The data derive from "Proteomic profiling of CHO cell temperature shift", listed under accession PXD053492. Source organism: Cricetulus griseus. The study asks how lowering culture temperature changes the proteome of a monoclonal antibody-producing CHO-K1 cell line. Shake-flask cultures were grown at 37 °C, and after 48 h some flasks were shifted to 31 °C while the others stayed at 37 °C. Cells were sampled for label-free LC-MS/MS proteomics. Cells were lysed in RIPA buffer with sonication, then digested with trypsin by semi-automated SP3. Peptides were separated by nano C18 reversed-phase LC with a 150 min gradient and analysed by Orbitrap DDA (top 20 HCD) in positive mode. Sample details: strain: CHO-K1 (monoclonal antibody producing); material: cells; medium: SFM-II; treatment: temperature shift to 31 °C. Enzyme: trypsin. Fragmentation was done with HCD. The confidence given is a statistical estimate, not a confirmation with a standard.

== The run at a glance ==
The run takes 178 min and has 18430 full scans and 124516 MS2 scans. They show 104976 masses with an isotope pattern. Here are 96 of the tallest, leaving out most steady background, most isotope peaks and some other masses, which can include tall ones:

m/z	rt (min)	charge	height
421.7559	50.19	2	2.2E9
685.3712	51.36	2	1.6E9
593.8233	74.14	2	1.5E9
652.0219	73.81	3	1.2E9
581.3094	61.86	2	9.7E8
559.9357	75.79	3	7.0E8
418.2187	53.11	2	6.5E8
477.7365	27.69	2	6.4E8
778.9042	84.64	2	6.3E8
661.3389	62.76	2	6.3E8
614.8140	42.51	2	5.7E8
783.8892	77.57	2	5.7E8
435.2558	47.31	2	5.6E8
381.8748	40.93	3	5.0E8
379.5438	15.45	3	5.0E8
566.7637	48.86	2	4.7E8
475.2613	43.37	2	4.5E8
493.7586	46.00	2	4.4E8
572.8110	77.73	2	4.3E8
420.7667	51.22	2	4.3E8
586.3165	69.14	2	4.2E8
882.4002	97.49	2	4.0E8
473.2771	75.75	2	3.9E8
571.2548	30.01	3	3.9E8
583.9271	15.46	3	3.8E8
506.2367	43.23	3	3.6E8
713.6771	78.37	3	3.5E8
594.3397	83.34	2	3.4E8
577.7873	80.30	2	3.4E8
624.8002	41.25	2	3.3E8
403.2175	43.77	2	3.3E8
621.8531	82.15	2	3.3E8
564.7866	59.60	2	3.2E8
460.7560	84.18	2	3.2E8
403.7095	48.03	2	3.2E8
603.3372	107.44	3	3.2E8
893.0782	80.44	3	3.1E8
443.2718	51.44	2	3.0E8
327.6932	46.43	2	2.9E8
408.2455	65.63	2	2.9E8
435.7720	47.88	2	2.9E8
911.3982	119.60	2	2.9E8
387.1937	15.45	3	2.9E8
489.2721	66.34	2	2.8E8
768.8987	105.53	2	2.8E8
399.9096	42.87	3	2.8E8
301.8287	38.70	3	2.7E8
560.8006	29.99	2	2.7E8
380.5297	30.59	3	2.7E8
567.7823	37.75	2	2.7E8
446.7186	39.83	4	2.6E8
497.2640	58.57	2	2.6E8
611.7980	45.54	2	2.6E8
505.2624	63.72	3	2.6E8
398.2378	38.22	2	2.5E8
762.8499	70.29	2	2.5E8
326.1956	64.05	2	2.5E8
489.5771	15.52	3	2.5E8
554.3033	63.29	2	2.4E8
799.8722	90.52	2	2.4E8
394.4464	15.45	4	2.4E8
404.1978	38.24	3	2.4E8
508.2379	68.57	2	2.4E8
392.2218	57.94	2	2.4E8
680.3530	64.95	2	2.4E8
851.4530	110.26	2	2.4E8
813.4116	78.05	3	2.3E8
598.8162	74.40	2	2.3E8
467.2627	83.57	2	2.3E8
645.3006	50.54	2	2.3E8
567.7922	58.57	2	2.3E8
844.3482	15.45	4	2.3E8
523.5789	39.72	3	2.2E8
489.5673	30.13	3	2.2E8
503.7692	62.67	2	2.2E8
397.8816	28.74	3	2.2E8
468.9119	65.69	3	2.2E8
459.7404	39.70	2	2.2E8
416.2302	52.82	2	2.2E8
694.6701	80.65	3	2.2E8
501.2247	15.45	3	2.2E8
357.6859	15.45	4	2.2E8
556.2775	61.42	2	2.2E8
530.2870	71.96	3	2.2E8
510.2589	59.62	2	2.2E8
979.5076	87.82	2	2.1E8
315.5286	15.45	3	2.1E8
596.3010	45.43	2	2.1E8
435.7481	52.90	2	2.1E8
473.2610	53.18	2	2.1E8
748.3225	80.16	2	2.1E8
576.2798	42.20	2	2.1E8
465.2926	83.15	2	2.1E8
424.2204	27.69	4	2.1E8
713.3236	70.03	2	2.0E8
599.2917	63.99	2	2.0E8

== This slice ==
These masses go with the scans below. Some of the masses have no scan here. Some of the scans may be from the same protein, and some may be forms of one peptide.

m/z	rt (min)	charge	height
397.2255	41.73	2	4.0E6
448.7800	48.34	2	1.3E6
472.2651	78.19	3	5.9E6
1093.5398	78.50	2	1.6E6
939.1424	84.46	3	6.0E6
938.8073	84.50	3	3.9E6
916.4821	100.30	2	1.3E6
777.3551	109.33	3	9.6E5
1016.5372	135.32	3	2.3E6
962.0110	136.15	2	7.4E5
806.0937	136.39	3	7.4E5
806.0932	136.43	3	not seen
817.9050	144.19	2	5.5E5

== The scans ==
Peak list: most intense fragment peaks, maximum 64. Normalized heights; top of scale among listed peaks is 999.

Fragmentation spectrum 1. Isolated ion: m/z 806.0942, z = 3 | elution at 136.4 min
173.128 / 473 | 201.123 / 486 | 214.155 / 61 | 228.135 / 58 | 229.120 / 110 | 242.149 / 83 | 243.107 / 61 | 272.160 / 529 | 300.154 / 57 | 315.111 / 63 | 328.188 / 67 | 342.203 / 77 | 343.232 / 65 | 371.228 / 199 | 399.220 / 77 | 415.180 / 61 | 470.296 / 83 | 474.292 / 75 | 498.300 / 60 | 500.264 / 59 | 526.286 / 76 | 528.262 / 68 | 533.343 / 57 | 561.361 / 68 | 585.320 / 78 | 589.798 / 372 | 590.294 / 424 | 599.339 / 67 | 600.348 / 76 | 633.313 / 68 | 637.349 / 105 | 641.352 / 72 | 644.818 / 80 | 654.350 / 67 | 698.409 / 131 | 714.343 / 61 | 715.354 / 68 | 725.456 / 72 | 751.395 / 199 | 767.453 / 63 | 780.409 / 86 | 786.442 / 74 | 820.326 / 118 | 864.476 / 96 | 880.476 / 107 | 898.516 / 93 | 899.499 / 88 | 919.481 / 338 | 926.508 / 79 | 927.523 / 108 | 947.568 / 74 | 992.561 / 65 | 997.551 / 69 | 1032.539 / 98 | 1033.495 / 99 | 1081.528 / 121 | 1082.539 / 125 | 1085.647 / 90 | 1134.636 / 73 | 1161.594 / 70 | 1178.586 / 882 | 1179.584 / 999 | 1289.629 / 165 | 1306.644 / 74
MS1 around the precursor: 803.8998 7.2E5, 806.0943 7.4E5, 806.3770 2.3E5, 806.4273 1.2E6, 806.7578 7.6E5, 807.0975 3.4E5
Candidate: SLAVVDLIDAIQPGC(cam)INYDLVK
Conf.: very high, 99%
Other candidates: none in contention
Ion assignments: 1179.58 y10+ isotope, 1178.59 y10+, 272.16 b3+, 201.12 b2+, 173.13 a2+, 589.80 y10++, 751.40 y6+, 371.23 b4+, 1289.63 y11-NH3+, 698.41 b7+, 1082.54 y9+ isotope, 1081.53 y9+, 229.12 internal DL, 637.35 y5+, 864.48 y7+, 898.52 a9+, 242.15 internal IQ, 470.30 b5+, 644.82 y11-H2O++, 926.51 b9+, 585.32 b6+, 342.20 internal DLI, 474.29 y4+, 1306.64 y11+, 997.55 b10+, 328.19 internal VDL, 343.23 a4+, 315.11 internal PGC(cam), 214.16 internal IQ-CO, 228.14 internal IN, 300.15 internal IDA

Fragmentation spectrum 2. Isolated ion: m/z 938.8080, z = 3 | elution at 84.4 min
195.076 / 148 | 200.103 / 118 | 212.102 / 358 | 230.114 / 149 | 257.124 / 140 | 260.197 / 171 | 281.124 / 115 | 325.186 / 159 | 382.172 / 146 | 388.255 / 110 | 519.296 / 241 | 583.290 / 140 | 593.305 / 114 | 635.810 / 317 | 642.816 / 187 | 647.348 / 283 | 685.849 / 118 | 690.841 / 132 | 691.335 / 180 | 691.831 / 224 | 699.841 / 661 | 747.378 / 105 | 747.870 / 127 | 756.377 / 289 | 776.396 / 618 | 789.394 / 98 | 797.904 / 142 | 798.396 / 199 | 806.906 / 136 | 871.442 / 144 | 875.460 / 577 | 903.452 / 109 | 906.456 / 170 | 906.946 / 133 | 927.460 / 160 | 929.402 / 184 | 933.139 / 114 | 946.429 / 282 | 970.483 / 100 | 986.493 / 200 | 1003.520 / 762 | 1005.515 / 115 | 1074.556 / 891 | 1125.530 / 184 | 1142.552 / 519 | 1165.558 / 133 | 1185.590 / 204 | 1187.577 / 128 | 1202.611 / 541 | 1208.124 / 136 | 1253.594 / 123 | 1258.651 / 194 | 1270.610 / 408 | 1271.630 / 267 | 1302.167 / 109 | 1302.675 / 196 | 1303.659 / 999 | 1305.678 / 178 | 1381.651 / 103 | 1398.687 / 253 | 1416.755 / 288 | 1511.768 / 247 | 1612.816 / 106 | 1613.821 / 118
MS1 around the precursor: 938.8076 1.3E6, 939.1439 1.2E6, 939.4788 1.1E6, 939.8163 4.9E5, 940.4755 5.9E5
Candidate: NPSTNFREPVQQLTQAQVEQMQLK
Conf.: very high, 99%
Other candidates: none in contention
Ion assignments: 1303.66 y11+, 1074.56 y9+, 1003.52 y8+, 699.84 b12++, 776.40 y6+, 875.46 y7+, 1202.61 y10+, 1142.55 b10+, 1270.61 b11+, 212.10 b2+, 635.81 b11++, 756.38 b13++, 1416.76 y12+, 647.35 y5+, 946.43 b8+, 1398.69 b12+, 1511.77 b13+, 519.30 y4+, 691.83 b12-NH3++ isotope, 1185.59 y10-NH3+, 986.49 y8-NH3+, 798.40 b14-NH3++, 1302.68 y22++ isotope, 1258.65 y21++, 929.40 b8-NH3+, 1125.53 b10-NH3+, 691.34 b12-NH3++, 260.20 y2+, 906.46 b16++, 325.19 internal PVQ, 230.11 internal TQ, 195.08 b2-NH3+, 382.17 b4-H2O+, 797.90 b14-H2O++, 257.12 internal QQ, 806.91 b14++, 1208.12 y20++, 690.84 b12-H2O++, 747.87 b13-NH3++, 1253.59 b11-NH3+, 200.10 internal QA, 1613.82 b14+ isotope, 281.12 b3-H2O+, 933.14 precursor-NH3+++, 593.31 y10-NH3++, 388.26 y3+, 1302.17 y22++, 1612.82 b14+, 747.38 b13-H2O++, 1381.65 b12-NH3+, 970.48 b17++

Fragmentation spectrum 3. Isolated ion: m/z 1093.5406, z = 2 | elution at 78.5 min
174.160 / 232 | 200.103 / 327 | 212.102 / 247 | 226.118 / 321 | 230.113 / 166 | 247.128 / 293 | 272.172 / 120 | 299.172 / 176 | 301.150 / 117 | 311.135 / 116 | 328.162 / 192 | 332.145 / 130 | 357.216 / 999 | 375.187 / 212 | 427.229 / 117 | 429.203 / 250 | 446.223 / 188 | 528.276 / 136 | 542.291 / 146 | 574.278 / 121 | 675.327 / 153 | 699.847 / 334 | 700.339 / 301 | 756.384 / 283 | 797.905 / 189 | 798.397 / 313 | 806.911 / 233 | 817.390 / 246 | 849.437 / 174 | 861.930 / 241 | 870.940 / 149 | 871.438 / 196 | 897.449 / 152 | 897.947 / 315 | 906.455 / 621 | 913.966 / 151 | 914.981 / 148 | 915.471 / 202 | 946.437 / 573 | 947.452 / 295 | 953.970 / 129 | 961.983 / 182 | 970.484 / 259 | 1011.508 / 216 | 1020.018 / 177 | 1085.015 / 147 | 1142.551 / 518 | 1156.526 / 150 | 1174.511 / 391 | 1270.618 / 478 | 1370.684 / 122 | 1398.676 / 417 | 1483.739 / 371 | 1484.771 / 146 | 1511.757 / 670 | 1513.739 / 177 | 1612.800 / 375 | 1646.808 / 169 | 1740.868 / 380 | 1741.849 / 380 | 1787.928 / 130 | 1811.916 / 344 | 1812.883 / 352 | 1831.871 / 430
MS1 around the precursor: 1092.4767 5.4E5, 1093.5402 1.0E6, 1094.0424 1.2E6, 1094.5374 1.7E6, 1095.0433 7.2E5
Relative to scan 2, the neutral mass is about 628.34 Da lighter. Recurring here: scan 2's b12+, b12++, b13+, b13++, b14+, b14++, b16++ and b17++. Shifted by that mass: scan 2's y7+ to 247.13 (y2+ here), y8+ to 375.19 (y3+ here), y9+ to 446.22 (y4+ here), y10+ to 574.28 (y5+ here), y11+ to 675.33 (y6+ here).
Candidate: NPSTNFREPVQQLTQAQVE
Conf.: very high, 99%
Other candidates: none in contention
Ion assignments: 1511.76 b13+, 906.46 b16++, 946.44 b8+, 1142.55 b10+, 1270.62 b11+, 1398.68 b12+, 1740.87 b15+, 1612.80 b14+, 1811.92 b16+, 699.85 b12++, 200.10 internal QA, 897.95 b16-NH3++, 798.40 b14-NH3++, 247.13 y2+, 756.38 b13++, 970.48 b17++, 429.20 y4-NH3+, 212.10 b2+, 817.39 b7+, 861.93 b15-H2O++, 806.91 b14++, 1011.51 b18-NH3++, 375.19 y3+, 871.44 b15++ isotope, 328.16 internal QAQ, 797.91 b14-H2O++, 446.22 y4+, 961.98 b17-NH3++, 1020.02 b18++, 299.17 internal AQV, 230.11 internal TQ, 675.33 y6+, 897.45 b16-H2O++, 870.94 b15++, 1085.02 precursor-NH3++, 1370.68 a12+, 574.28 y5+, 427.23 internal QAQV, 301.15 internal TQA

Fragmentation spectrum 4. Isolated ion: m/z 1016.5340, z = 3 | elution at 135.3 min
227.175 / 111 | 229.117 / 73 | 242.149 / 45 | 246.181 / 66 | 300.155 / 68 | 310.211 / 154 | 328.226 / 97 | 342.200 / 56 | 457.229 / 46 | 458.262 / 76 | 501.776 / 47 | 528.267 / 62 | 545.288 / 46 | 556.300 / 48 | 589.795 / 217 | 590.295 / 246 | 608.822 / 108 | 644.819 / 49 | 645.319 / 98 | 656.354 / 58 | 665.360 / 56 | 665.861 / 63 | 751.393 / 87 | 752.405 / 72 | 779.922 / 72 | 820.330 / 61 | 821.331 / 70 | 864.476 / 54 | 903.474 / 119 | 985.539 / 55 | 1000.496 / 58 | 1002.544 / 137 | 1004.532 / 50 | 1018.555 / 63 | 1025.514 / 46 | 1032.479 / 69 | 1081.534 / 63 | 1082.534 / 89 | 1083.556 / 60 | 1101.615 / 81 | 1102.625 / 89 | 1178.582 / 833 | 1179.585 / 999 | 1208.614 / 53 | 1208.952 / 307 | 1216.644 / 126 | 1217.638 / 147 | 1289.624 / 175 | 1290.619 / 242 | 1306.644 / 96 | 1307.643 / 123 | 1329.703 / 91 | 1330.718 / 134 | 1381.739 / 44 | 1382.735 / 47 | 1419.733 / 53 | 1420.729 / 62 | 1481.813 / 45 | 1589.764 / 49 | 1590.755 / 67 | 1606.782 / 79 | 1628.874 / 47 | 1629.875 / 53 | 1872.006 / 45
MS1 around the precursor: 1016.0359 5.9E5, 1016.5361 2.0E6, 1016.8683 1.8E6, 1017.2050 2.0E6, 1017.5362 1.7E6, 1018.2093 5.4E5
Against scan 1, this peptide measures about 631.32 Da heavier. Recurring here: that scan's y6+, y7+, y9+, y10+, y10++ and y11+. Shifted by that mass: scan 1's b3+ to 903.47 (b9+ here), b4+ to 1002.54 (b10+ here), b5+ to 1101.62 (b11+ here), b6+ to 1216.64 (b12+ here), b7+ to 1329.70 (b13+ here).
Candidate: DKTISSSLAVVDLIDAIQPGC(cam)INYDLVK
Conf.: very high, 99%
Other candidates: none in contention
Ion assignments: 1179.59 y10+ isotope, 1178.58 y10+, 590.30 y10++ isotope, 1290.62 y11-NH3+ isotope, 589.80 y10++, 1289.62 y11-NH3+, 1217.64 b12+ isotope, 1002.54 b10+, 1330.72 b13+ isotope, 1216.64 b12+, 1307.64 y11+ isotope, 903.47 b9+, 227.18 internal LI, 608.82 b12++, 645.32 y11-NH3++, 1306.64 y11+, 1329.70 b13+, 1102.63 b11+ isotope, 751.39 y6+, 1101.62 b11+, 458.26 b4+, 229.12 internal DL, 300.16 internal IDA, 246.18 y2+, 1081.53 y9+, 665.86 b13++ isotope, 1420.73 y12+ isotope, 528.27 b5-NH3+, 1083.56 b21-H2O++, 656.35 b13-H2O++, 665.36 b13++, 342.20 internal DLI, 864.48 y7+, 1629.88 b16+ isotope, 1419.73 y12+, 644.82 y11-H2O++, 1628.87 b16+, 501.78 b10++, 545.29 b5+, 457.23 internal DLID, 242.15 internal IQ

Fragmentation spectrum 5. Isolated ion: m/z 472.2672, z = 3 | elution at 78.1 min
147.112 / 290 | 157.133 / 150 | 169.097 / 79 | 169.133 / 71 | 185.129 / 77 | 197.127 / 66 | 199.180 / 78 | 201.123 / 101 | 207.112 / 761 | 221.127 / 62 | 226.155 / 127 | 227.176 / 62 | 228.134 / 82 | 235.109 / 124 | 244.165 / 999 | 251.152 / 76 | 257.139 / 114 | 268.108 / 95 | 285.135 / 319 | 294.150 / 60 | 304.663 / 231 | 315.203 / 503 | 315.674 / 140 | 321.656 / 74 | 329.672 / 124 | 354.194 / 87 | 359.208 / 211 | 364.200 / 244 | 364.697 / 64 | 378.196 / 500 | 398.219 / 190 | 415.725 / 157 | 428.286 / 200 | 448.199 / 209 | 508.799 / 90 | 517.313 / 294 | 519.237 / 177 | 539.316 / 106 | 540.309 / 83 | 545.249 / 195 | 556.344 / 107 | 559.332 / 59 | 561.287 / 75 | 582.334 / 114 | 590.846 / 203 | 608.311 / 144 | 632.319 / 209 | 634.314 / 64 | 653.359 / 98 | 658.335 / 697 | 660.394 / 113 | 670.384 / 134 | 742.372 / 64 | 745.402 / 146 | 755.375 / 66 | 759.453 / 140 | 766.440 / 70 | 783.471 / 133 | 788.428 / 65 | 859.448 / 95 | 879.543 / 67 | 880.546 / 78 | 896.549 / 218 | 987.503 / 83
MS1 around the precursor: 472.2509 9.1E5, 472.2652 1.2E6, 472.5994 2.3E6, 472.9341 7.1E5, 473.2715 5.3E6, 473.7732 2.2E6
Candidate: AYFHLLNQIAPK
Conf.: high, 90%
Other candidates: none in contention
Ion assignments: 244.17 y2+, 207.11 a2+, 315.20 y3+, 285.14 internal FH, 517.31 y9++, 147.11 y1+, 364.20 b6-H2O++, 896.55 y8+, 632.32 b5+, 448.20 internal YFH, 590.85 y10++, 428.29 y4+, 398.22 internal FHL, 519.24 b4+, 157.13 internal IA-CO, 745.40 b6+, 670.38 y6+, 783.47 y7+, 226.16 y2-H2O+, 235.11 b2+, 257.14 internal FH-CO, 582.33 y10-NH3++, 556.34 y5+, 539.32 y5-NH3+, 653.36 y6-NH3+, 859.45 b7+, 508.80 y9-NH3++, 987.50 b8+, 228.13 internal LN, 169.10 internal AP, 199.18 internal LL-CO, 185.13 internal IA, 251.15 internal HL, 766.44 y7-NH3+, 227.18 internal LL

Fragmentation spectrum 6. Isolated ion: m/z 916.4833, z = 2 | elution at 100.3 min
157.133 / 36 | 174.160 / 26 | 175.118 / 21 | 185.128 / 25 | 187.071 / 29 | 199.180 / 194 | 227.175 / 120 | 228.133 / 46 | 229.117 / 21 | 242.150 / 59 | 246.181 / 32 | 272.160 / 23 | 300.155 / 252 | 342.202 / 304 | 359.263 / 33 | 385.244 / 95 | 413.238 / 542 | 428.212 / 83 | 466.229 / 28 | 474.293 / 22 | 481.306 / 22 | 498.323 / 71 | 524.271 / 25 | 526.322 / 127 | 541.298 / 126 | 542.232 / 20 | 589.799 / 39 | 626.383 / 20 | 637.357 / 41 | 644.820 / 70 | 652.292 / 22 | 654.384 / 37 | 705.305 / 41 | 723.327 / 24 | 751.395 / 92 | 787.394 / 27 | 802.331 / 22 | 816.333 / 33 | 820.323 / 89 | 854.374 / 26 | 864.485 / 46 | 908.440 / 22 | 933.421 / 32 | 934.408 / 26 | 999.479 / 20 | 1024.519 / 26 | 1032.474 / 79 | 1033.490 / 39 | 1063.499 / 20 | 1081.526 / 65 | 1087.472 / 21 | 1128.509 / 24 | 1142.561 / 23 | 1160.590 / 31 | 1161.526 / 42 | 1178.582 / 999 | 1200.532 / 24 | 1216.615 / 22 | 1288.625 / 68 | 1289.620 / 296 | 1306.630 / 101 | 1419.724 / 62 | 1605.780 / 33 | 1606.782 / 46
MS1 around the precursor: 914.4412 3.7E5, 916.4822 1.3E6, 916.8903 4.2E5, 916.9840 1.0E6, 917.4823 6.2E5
Relative to scan 1, the neutral mass is about 584.31 Da lighter. Recurring here: that scan's y4+, y5+, y6+, y7+, y9+, y10+, y10++ and y11+. Shifted by that mass: scan 1's b9+ to 342.20 (b3+ here), b10+ to 413.24 (b4+ here).
Candidate: LIDAIQPGC(cam)INYDLVK
Conf.: very high, 99%
Other candidates: none in contention
Ion assignments: 1178.58 y10+, 413.24 b4+, 342.20 b3+, 1289.62 y11-NH3+, 300.16 internal IDA, 199.18 a2+, 526.32 b5+, 227.18 b2+, 1306.63 y11+, 385.24 a4+, 751.40 y6+, 428.21 internal DAIQ, 644.82 y11-H2O++, 1288.63 y11-H2O+, 1081.53 y9+, 1419.72 y12+, 242.15 internal IQ, 228.13 internal IN, 864.49 y7+, 1606.78 y14+ isotope, 637.36 y5+, 705.31 internal PGC(cam)INY, 589.80 y10++, 654.38 b6+, 157.13 internal AI-CO, 1605.78 y14+, 359.26 y3+, 246.18 y2+, 1160.59 y10-H2O+, 187.07 internal DA, 1024.52 y8+, 185.13 internal AI, 474.29 y4+, 229.12 internal ID, 626.38 a6+

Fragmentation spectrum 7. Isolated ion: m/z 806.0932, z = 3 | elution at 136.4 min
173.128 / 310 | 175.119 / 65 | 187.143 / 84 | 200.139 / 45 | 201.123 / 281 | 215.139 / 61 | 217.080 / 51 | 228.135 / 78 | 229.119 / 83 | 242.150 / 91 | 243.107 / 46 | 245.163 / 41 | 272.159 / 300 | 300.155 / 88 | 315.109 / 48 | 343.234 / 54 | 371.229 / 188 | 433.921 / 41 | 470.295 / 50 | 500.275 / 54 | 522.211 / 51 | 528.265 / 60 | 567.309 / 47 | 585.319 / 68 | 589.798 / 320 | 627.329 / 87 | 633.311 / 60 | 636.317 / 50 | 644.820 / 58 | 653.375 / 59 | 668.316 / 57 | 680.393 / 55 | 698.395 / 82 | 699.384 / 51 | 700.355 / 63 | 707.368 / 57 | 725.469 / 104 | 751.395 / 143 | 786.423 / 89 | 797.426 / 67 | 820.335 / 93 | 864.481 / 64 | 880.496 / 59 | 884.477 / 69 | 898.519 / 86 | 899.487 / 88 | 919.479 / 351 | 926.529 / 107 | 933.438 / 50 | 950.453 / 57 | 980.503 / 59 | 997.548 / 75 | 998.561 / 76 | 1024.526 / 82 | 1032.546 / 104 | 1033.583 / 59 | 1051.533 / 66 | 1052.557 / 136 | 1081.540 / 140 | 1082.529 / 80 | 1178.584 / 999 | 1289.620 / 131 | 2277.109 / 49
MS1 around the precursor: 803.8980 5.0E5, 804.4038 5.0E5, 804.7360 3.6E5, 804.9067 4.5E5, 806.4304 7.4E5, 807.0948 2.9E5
Same precursor as scan 1 and at about the same time. Shared peaks include that scan's b7+, b9+, b10+, y6+, y7+, y9+, y10+ and y10++.
Candidate: SLAVVDLIDAIQPGC(cam)INYDLVK
Conf.: very high, 99%
Other candidates: none in contention
Ion assignments: 1178.58 y10+, 589.80 y10++, 173.13 a2+, 272.16 b3+, 201.12 b2+, 371.23 b4+, 751.40 y6+, 1081.54 y9+, 1289.62 y11-NH3+, 926.53 b9+, 242.15 internal IQ, 300.16 internal IDA, 898.52 a9+, 229.12 internal DL, 698.40 b7+, 1024.53 y8+, 228.14 internal IN, 997.55 b10+, 585.32 b6+, 864.48 y7+, 644.82 y11-H2O++, 680.39 b7-H2O+, 343.23 a4+, 470.30 b5+, 315.11 internal PGC(cam), 567.31 b6-H2O+, 200.14 internal IN-CO

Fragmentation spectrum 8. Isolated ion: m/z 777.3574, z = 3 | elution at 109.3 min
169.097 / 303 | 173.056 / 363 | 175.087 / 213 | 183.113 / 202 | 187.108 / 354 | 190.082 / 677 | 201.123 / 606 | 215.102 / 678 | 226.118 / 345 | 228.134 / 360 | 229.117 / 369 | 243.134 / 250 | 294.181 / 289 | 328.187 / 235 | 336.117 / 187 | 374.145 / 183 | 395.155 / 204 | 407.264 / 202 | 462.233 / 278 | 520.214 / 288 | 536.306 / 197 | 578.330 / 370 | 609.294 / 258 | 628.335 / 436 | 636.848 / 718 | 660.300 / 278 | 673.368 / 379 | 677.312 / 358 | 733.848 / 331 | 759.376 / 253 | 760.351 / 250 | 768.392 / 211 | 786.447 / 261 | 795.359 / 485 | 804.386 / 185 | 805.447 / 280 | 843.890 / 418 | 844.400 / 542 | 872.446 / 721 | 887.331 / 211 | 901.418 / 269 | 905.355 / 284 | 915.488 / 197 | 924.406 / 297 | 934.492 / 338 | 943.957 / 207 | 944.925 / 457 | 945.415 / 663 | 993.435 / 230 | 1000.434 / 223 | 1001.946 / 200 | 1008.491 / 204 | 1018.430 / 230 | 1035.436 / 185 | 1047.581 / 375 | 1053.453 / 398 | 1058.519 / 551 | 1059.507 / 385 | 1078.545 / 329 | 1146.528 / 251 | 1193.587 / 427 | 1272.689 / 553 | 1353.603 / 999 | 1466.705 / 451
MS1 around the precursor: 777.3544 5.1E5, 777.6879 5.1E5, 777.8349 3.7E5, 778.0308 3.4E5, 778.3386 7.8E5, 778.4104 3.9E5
Candidate: VDLNSN(deam)GYIC(cam)DYELHELFK
Conf.: very high, 98%
Other candidates: none in contention
Ion assignments: 1353.60 y10+, 215.10 b2+, 944.93 y15++, 1466.71 y11+, 1193.59 y9+, 843.89 y13++, 673.37 y5+, 677.31 y10++, 187.11 a2+, 733.85 y11++, 1078.55 y8+, 294.18 y2+, 901.42 y14++, 786.45 y6+, 328.19 b3+, 993.44 y16-NH3++, 407.26 y3+, 1001.95 y16++, 915.49 y7+, 536.31 y4+, 336.12 internal N(deam)GY

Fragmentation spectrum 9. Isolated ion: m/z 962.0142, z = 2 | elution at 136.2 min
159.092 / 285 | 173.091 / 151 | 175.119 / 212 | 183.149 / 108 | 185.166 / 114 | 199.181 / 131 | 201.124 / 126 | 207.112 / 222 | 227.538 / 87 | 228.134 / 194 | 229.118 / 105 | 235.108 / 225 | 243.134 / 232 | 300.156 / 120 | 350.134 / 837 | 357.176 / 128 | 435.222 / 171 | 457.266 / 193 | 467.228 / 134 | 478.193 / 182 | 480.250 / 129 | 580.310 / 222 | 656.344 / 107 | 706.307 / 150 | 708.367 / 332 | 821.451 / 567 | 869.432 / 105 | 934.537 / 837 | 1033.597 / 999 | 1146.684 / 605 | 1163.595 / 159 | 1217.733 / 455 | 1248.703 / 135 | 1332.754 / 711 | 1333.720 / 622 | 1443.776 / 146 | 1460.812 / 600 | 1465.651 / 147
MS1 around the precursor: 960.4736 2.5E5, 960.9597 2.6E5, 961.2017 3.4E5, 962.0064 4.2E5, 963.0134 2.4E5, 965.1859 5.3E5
Candidate: YADLQDALVILQLYER
Conf.: very high, 99%
Other candidates: none in contention
Ion assignments: 1033.60 y8+, 350.13 b3+, 934.54 y7+, 1332.75 y11+, 1146.68 y9+, 1460.81 y12+, 821.45 y6+, 1217.73 y10+, 708.37 y5+, 235.11 b2+, 207.11 a2+, 580.31 y4+, 175.12 y1+, 706.31 b6+, 1443.78 y12-NH3+, 467.23 y3+, 357.18 internal DLQ, 201.12 internal DL-CO, 300.16 internal ADL, 229.12 internal DL

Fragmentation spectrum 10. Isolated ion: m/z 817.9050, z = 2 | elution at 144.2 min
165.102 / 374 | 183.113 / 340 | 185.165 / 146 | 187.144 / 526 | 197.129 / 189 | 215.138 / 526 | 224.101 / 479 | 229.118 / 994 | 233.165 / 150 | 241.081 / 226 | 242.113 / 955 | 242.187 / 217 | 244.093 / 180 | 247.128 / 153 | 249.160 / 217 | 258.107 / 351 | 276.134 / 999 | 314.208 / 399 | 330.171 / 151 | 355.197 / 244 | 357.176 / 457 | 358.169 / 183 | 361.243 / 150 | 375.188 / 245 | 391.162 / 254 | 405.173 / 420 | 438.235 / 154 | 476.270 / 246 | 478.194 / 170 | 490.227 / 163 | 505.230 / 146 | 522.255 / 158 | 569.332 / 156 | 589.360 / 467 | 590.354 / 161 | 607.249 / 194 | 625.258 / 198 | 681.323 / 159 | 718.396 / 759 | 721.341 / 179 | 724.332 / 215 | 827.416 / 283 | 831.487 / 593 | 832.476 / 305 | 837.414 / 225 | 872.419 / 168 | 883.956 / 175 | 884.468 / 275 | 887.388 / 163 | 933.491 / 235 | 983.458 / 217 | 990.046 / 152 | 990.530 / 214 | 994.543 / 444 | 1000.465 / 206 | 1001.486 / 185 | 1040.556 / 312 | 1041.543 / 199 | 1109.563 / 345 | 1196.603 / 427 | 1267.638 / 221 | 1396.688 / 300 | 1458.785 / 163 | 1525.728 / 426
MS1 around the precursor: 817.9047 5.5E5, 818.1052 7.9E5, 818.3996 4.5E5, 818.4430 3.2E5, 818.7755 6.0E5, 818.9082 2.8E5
Candidate: ISFNEFVYIFQEV
Conf.: high, 90%
Other candidates: none in contention
Ion assignments: 229.12 y2-H2O+, 357.18 y3-H2O+, 183.11 b2-H2O+, 375.19 y3+, 837.41 b7+, 983.46 b8-NH3+, 1000.47 b8+, 522.26 y4+, 247.13 y2+, 505.23 y4-NH3+

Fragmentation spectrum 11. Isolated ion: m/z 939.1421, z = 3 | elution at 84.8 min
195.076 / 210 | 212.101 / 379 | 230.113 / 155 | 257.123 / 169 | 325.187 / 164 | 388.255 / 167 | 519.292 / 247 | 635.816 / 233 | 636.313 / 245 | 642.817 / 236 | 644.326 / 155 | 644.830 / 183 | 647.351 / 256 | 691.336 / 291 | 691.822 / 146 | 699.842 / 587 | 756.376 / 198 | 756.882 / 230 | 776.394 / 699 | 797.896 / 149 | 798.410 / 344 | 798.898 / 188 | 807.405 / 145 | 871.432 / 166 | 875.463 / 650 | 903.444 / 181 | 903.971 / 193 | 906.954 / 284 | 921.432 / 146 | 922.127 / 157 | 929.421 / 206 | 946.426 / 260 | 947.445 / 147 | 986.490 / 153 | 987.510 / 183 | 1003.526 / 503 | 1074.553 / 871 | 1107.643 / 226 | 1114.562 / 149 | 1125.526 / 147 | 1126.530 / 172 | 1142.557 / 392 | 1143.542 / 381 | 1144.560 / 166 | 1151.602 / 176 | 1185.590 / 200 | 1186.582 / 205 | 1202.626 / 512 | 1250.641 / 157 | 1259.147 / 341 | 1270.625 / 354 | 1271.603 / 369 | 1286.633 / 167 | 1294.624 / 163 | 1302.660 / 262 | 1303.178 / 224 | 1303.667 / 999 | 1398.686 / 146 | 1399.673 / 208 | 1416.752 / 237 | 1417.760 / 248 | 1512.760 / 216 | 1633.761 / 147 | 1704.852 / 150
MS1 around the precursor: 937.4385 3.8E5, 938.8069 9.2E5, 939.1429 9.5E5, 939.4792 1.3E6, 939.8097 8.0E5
Compared with scan 2, the neutral mass is about 1.00 Da heavier. The peaks in common include that scan's y5+, y6+, y7+, y8+, y9+, y10+, y11+ and y12+. Shifted by that mass, divided by the ion's charge: scan 2's b11+ to 1271.60, b11++ to 636.31, b12+ to 1399.67, b13+ to 1512.76, b13++ to 756.88.
Candidate: NPSTNFREPVQ(deam)QLTQAQVEQMQLK
Conf.: low, 50%
Other candidates: NPSTNFREPVQQ(deam)LTQAQVEQMQLK (very low, 30%)
The peaks do not settle the modification site.
Ion assignments for the first candidate: 1303.67 y11+, 1074.55 y9+, 776.39 y6+, 875.46 y7+, 1202.63 y10+, 1003.53 y8+, 1142.56 b10+, 212.10 b2+, 1271.60 b11+, 798.41 b14-H2O++, 1259.15 y21++, 691.34 b12-H2O++, 906.95 b16++, 1302.66 y22++, 946.43 b8+, 647.35 y5+, 1417.76 y12+ isotope, 519.29 y4+, 636.31 b11++, 1416.75 y12+, 756.88 b13++, 1512.76 b13+, 195.08 b2-NH3+, 1399.67 b12+, 929.42 b8-NH3+, 1185.59 y10-NH3+, 798.90 b14-NH3++, 1151.60 y19++, 1126.53 b10-NH3+ isotope, 1286.63 y11-NH3+, 388.26 y3+, 871.43 b15++, 1250.64 y21-NH3++, 230.11 internal TQ, 986.49 y8-NH3+, 1114.56 a10+, 1125.53 b10-NH3+, 691.82 b12-NH3++, 807.41 b14++

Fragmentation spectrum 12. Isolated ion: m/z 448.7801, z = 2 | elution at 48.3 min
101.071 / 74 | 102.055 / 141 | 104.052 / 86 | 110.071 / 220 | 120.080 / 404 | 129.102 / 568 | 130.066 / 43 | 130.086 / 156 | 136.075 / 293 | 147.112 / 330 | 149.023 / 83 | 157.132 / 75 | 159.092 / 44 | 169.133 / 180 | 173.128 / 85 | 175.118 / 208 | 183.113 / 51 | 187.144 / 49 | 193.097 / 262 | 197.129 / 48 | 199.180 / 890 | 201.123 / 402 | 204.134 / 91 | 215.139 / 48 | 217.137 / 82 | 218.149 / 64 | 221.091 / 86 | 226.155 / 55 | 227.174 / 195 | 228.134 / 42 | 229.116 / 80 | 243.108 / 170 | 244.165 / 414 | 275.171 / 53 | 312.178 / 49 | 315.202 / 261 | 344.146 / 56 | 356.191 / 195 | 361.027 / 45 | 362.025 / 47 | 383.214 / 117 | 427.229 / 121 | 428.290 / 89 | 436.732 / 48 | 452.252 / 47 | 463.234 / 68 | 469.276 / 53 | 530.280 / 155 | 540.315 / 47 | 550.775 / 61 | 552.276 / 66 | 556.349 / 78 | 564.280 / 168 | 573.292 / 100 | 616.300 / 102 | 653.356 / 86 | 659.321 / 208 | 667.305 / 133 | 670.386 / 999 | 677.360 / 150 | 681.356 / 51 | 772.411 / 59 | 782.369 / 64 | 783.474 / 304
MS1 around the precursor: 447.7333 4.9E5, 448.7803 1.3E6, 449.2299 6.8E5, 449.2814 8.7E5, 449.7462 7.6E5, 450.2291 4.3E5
Relative to scan 5, the neutral mass is about 518.23 Da lighter. Shared peaks include scan 5's y1+, y2+, y3+, y4+, y5+, y6+ and y7+. Shifted by that mass: scan 5's b6+ to 227.17 (b2+ here), b8+ to 469.28 (b4+ here).
Candidate: LLNQIAPK
Conf.: very high, 99%
Other candidates: none in contention
Ion assignments: 670.39 y6+, 199.18 a2+, 129.10 y1-H2O+, 244.17 y2+, 147.11 y1+, 783.47 y7+, 315.20 y3+, 356.19 internal LNQ, 227.17 b2+, 130.09 y1-NH3+, 427.23 internal NQIA, 428.29 y4+, 653.36 y6-NH3+, 556.35 y5+, 101.07 imm(Q), 226.16 y2-H2O+, 469.28 b4+, 452.25 b4-NH3+

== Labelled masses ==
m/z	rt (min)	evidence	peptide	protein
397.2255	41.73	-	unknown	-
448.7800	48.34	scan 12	LLNQIAPK	PLS3
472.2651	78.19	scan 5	AYFHLLNQIAPK	PLS3
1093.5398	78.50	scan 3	NPSTNFREPVQQLTQAQVE	Exosome complex component 10 (A0A061IDI5)
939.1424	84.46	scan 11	NPSTNFREPVQ(deam)QLTQAQVEQMQLK (site uncertain)	Exosome complex component 10 (A0A061IDI5)
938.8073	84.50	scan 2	NPSTNFREPVQQLTQAQVEQMQLK	Exosome complex component 10 (A0A061IDI5)
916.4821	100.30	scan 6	LIDAIQPGC(cam)INYDLVK	PLS3
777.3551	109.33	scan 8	VDLNSN(deam)GYIC(cam)DYELHELFK	PLS3
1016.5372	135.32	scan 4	DKTISSSLAVVDLIDAIQPGC(cam)INYDLVK	PLS3
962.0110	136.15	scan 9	YADLQDALVILQLYER	PLS3
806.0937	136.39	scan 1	SLAVVDLIDAIQPGC(cam)INYDLVK	PLS3
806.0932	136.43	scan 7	SLAVVDLIDAIQPGC(cam)INYDLVK	PLS3
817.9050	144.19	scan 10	ISFNEFVYIFQEV	PLS3

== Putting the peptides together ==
- Scans 1, 4, 5, 6, 7, 8, 9, 10 and 12: 8 peptides of Plastin-3 (PLS3, O88818). These scans cover residues 24-42, 72-84, 301-312, 420-435 and 546-573 of its 630 residues.
- Scans 2, 3 and 11: 2 peptides of Exosome complex component 10 (H671_2g6267, A0A061IDI5). These scans cover residues 1084-1107 of its 1165 residues.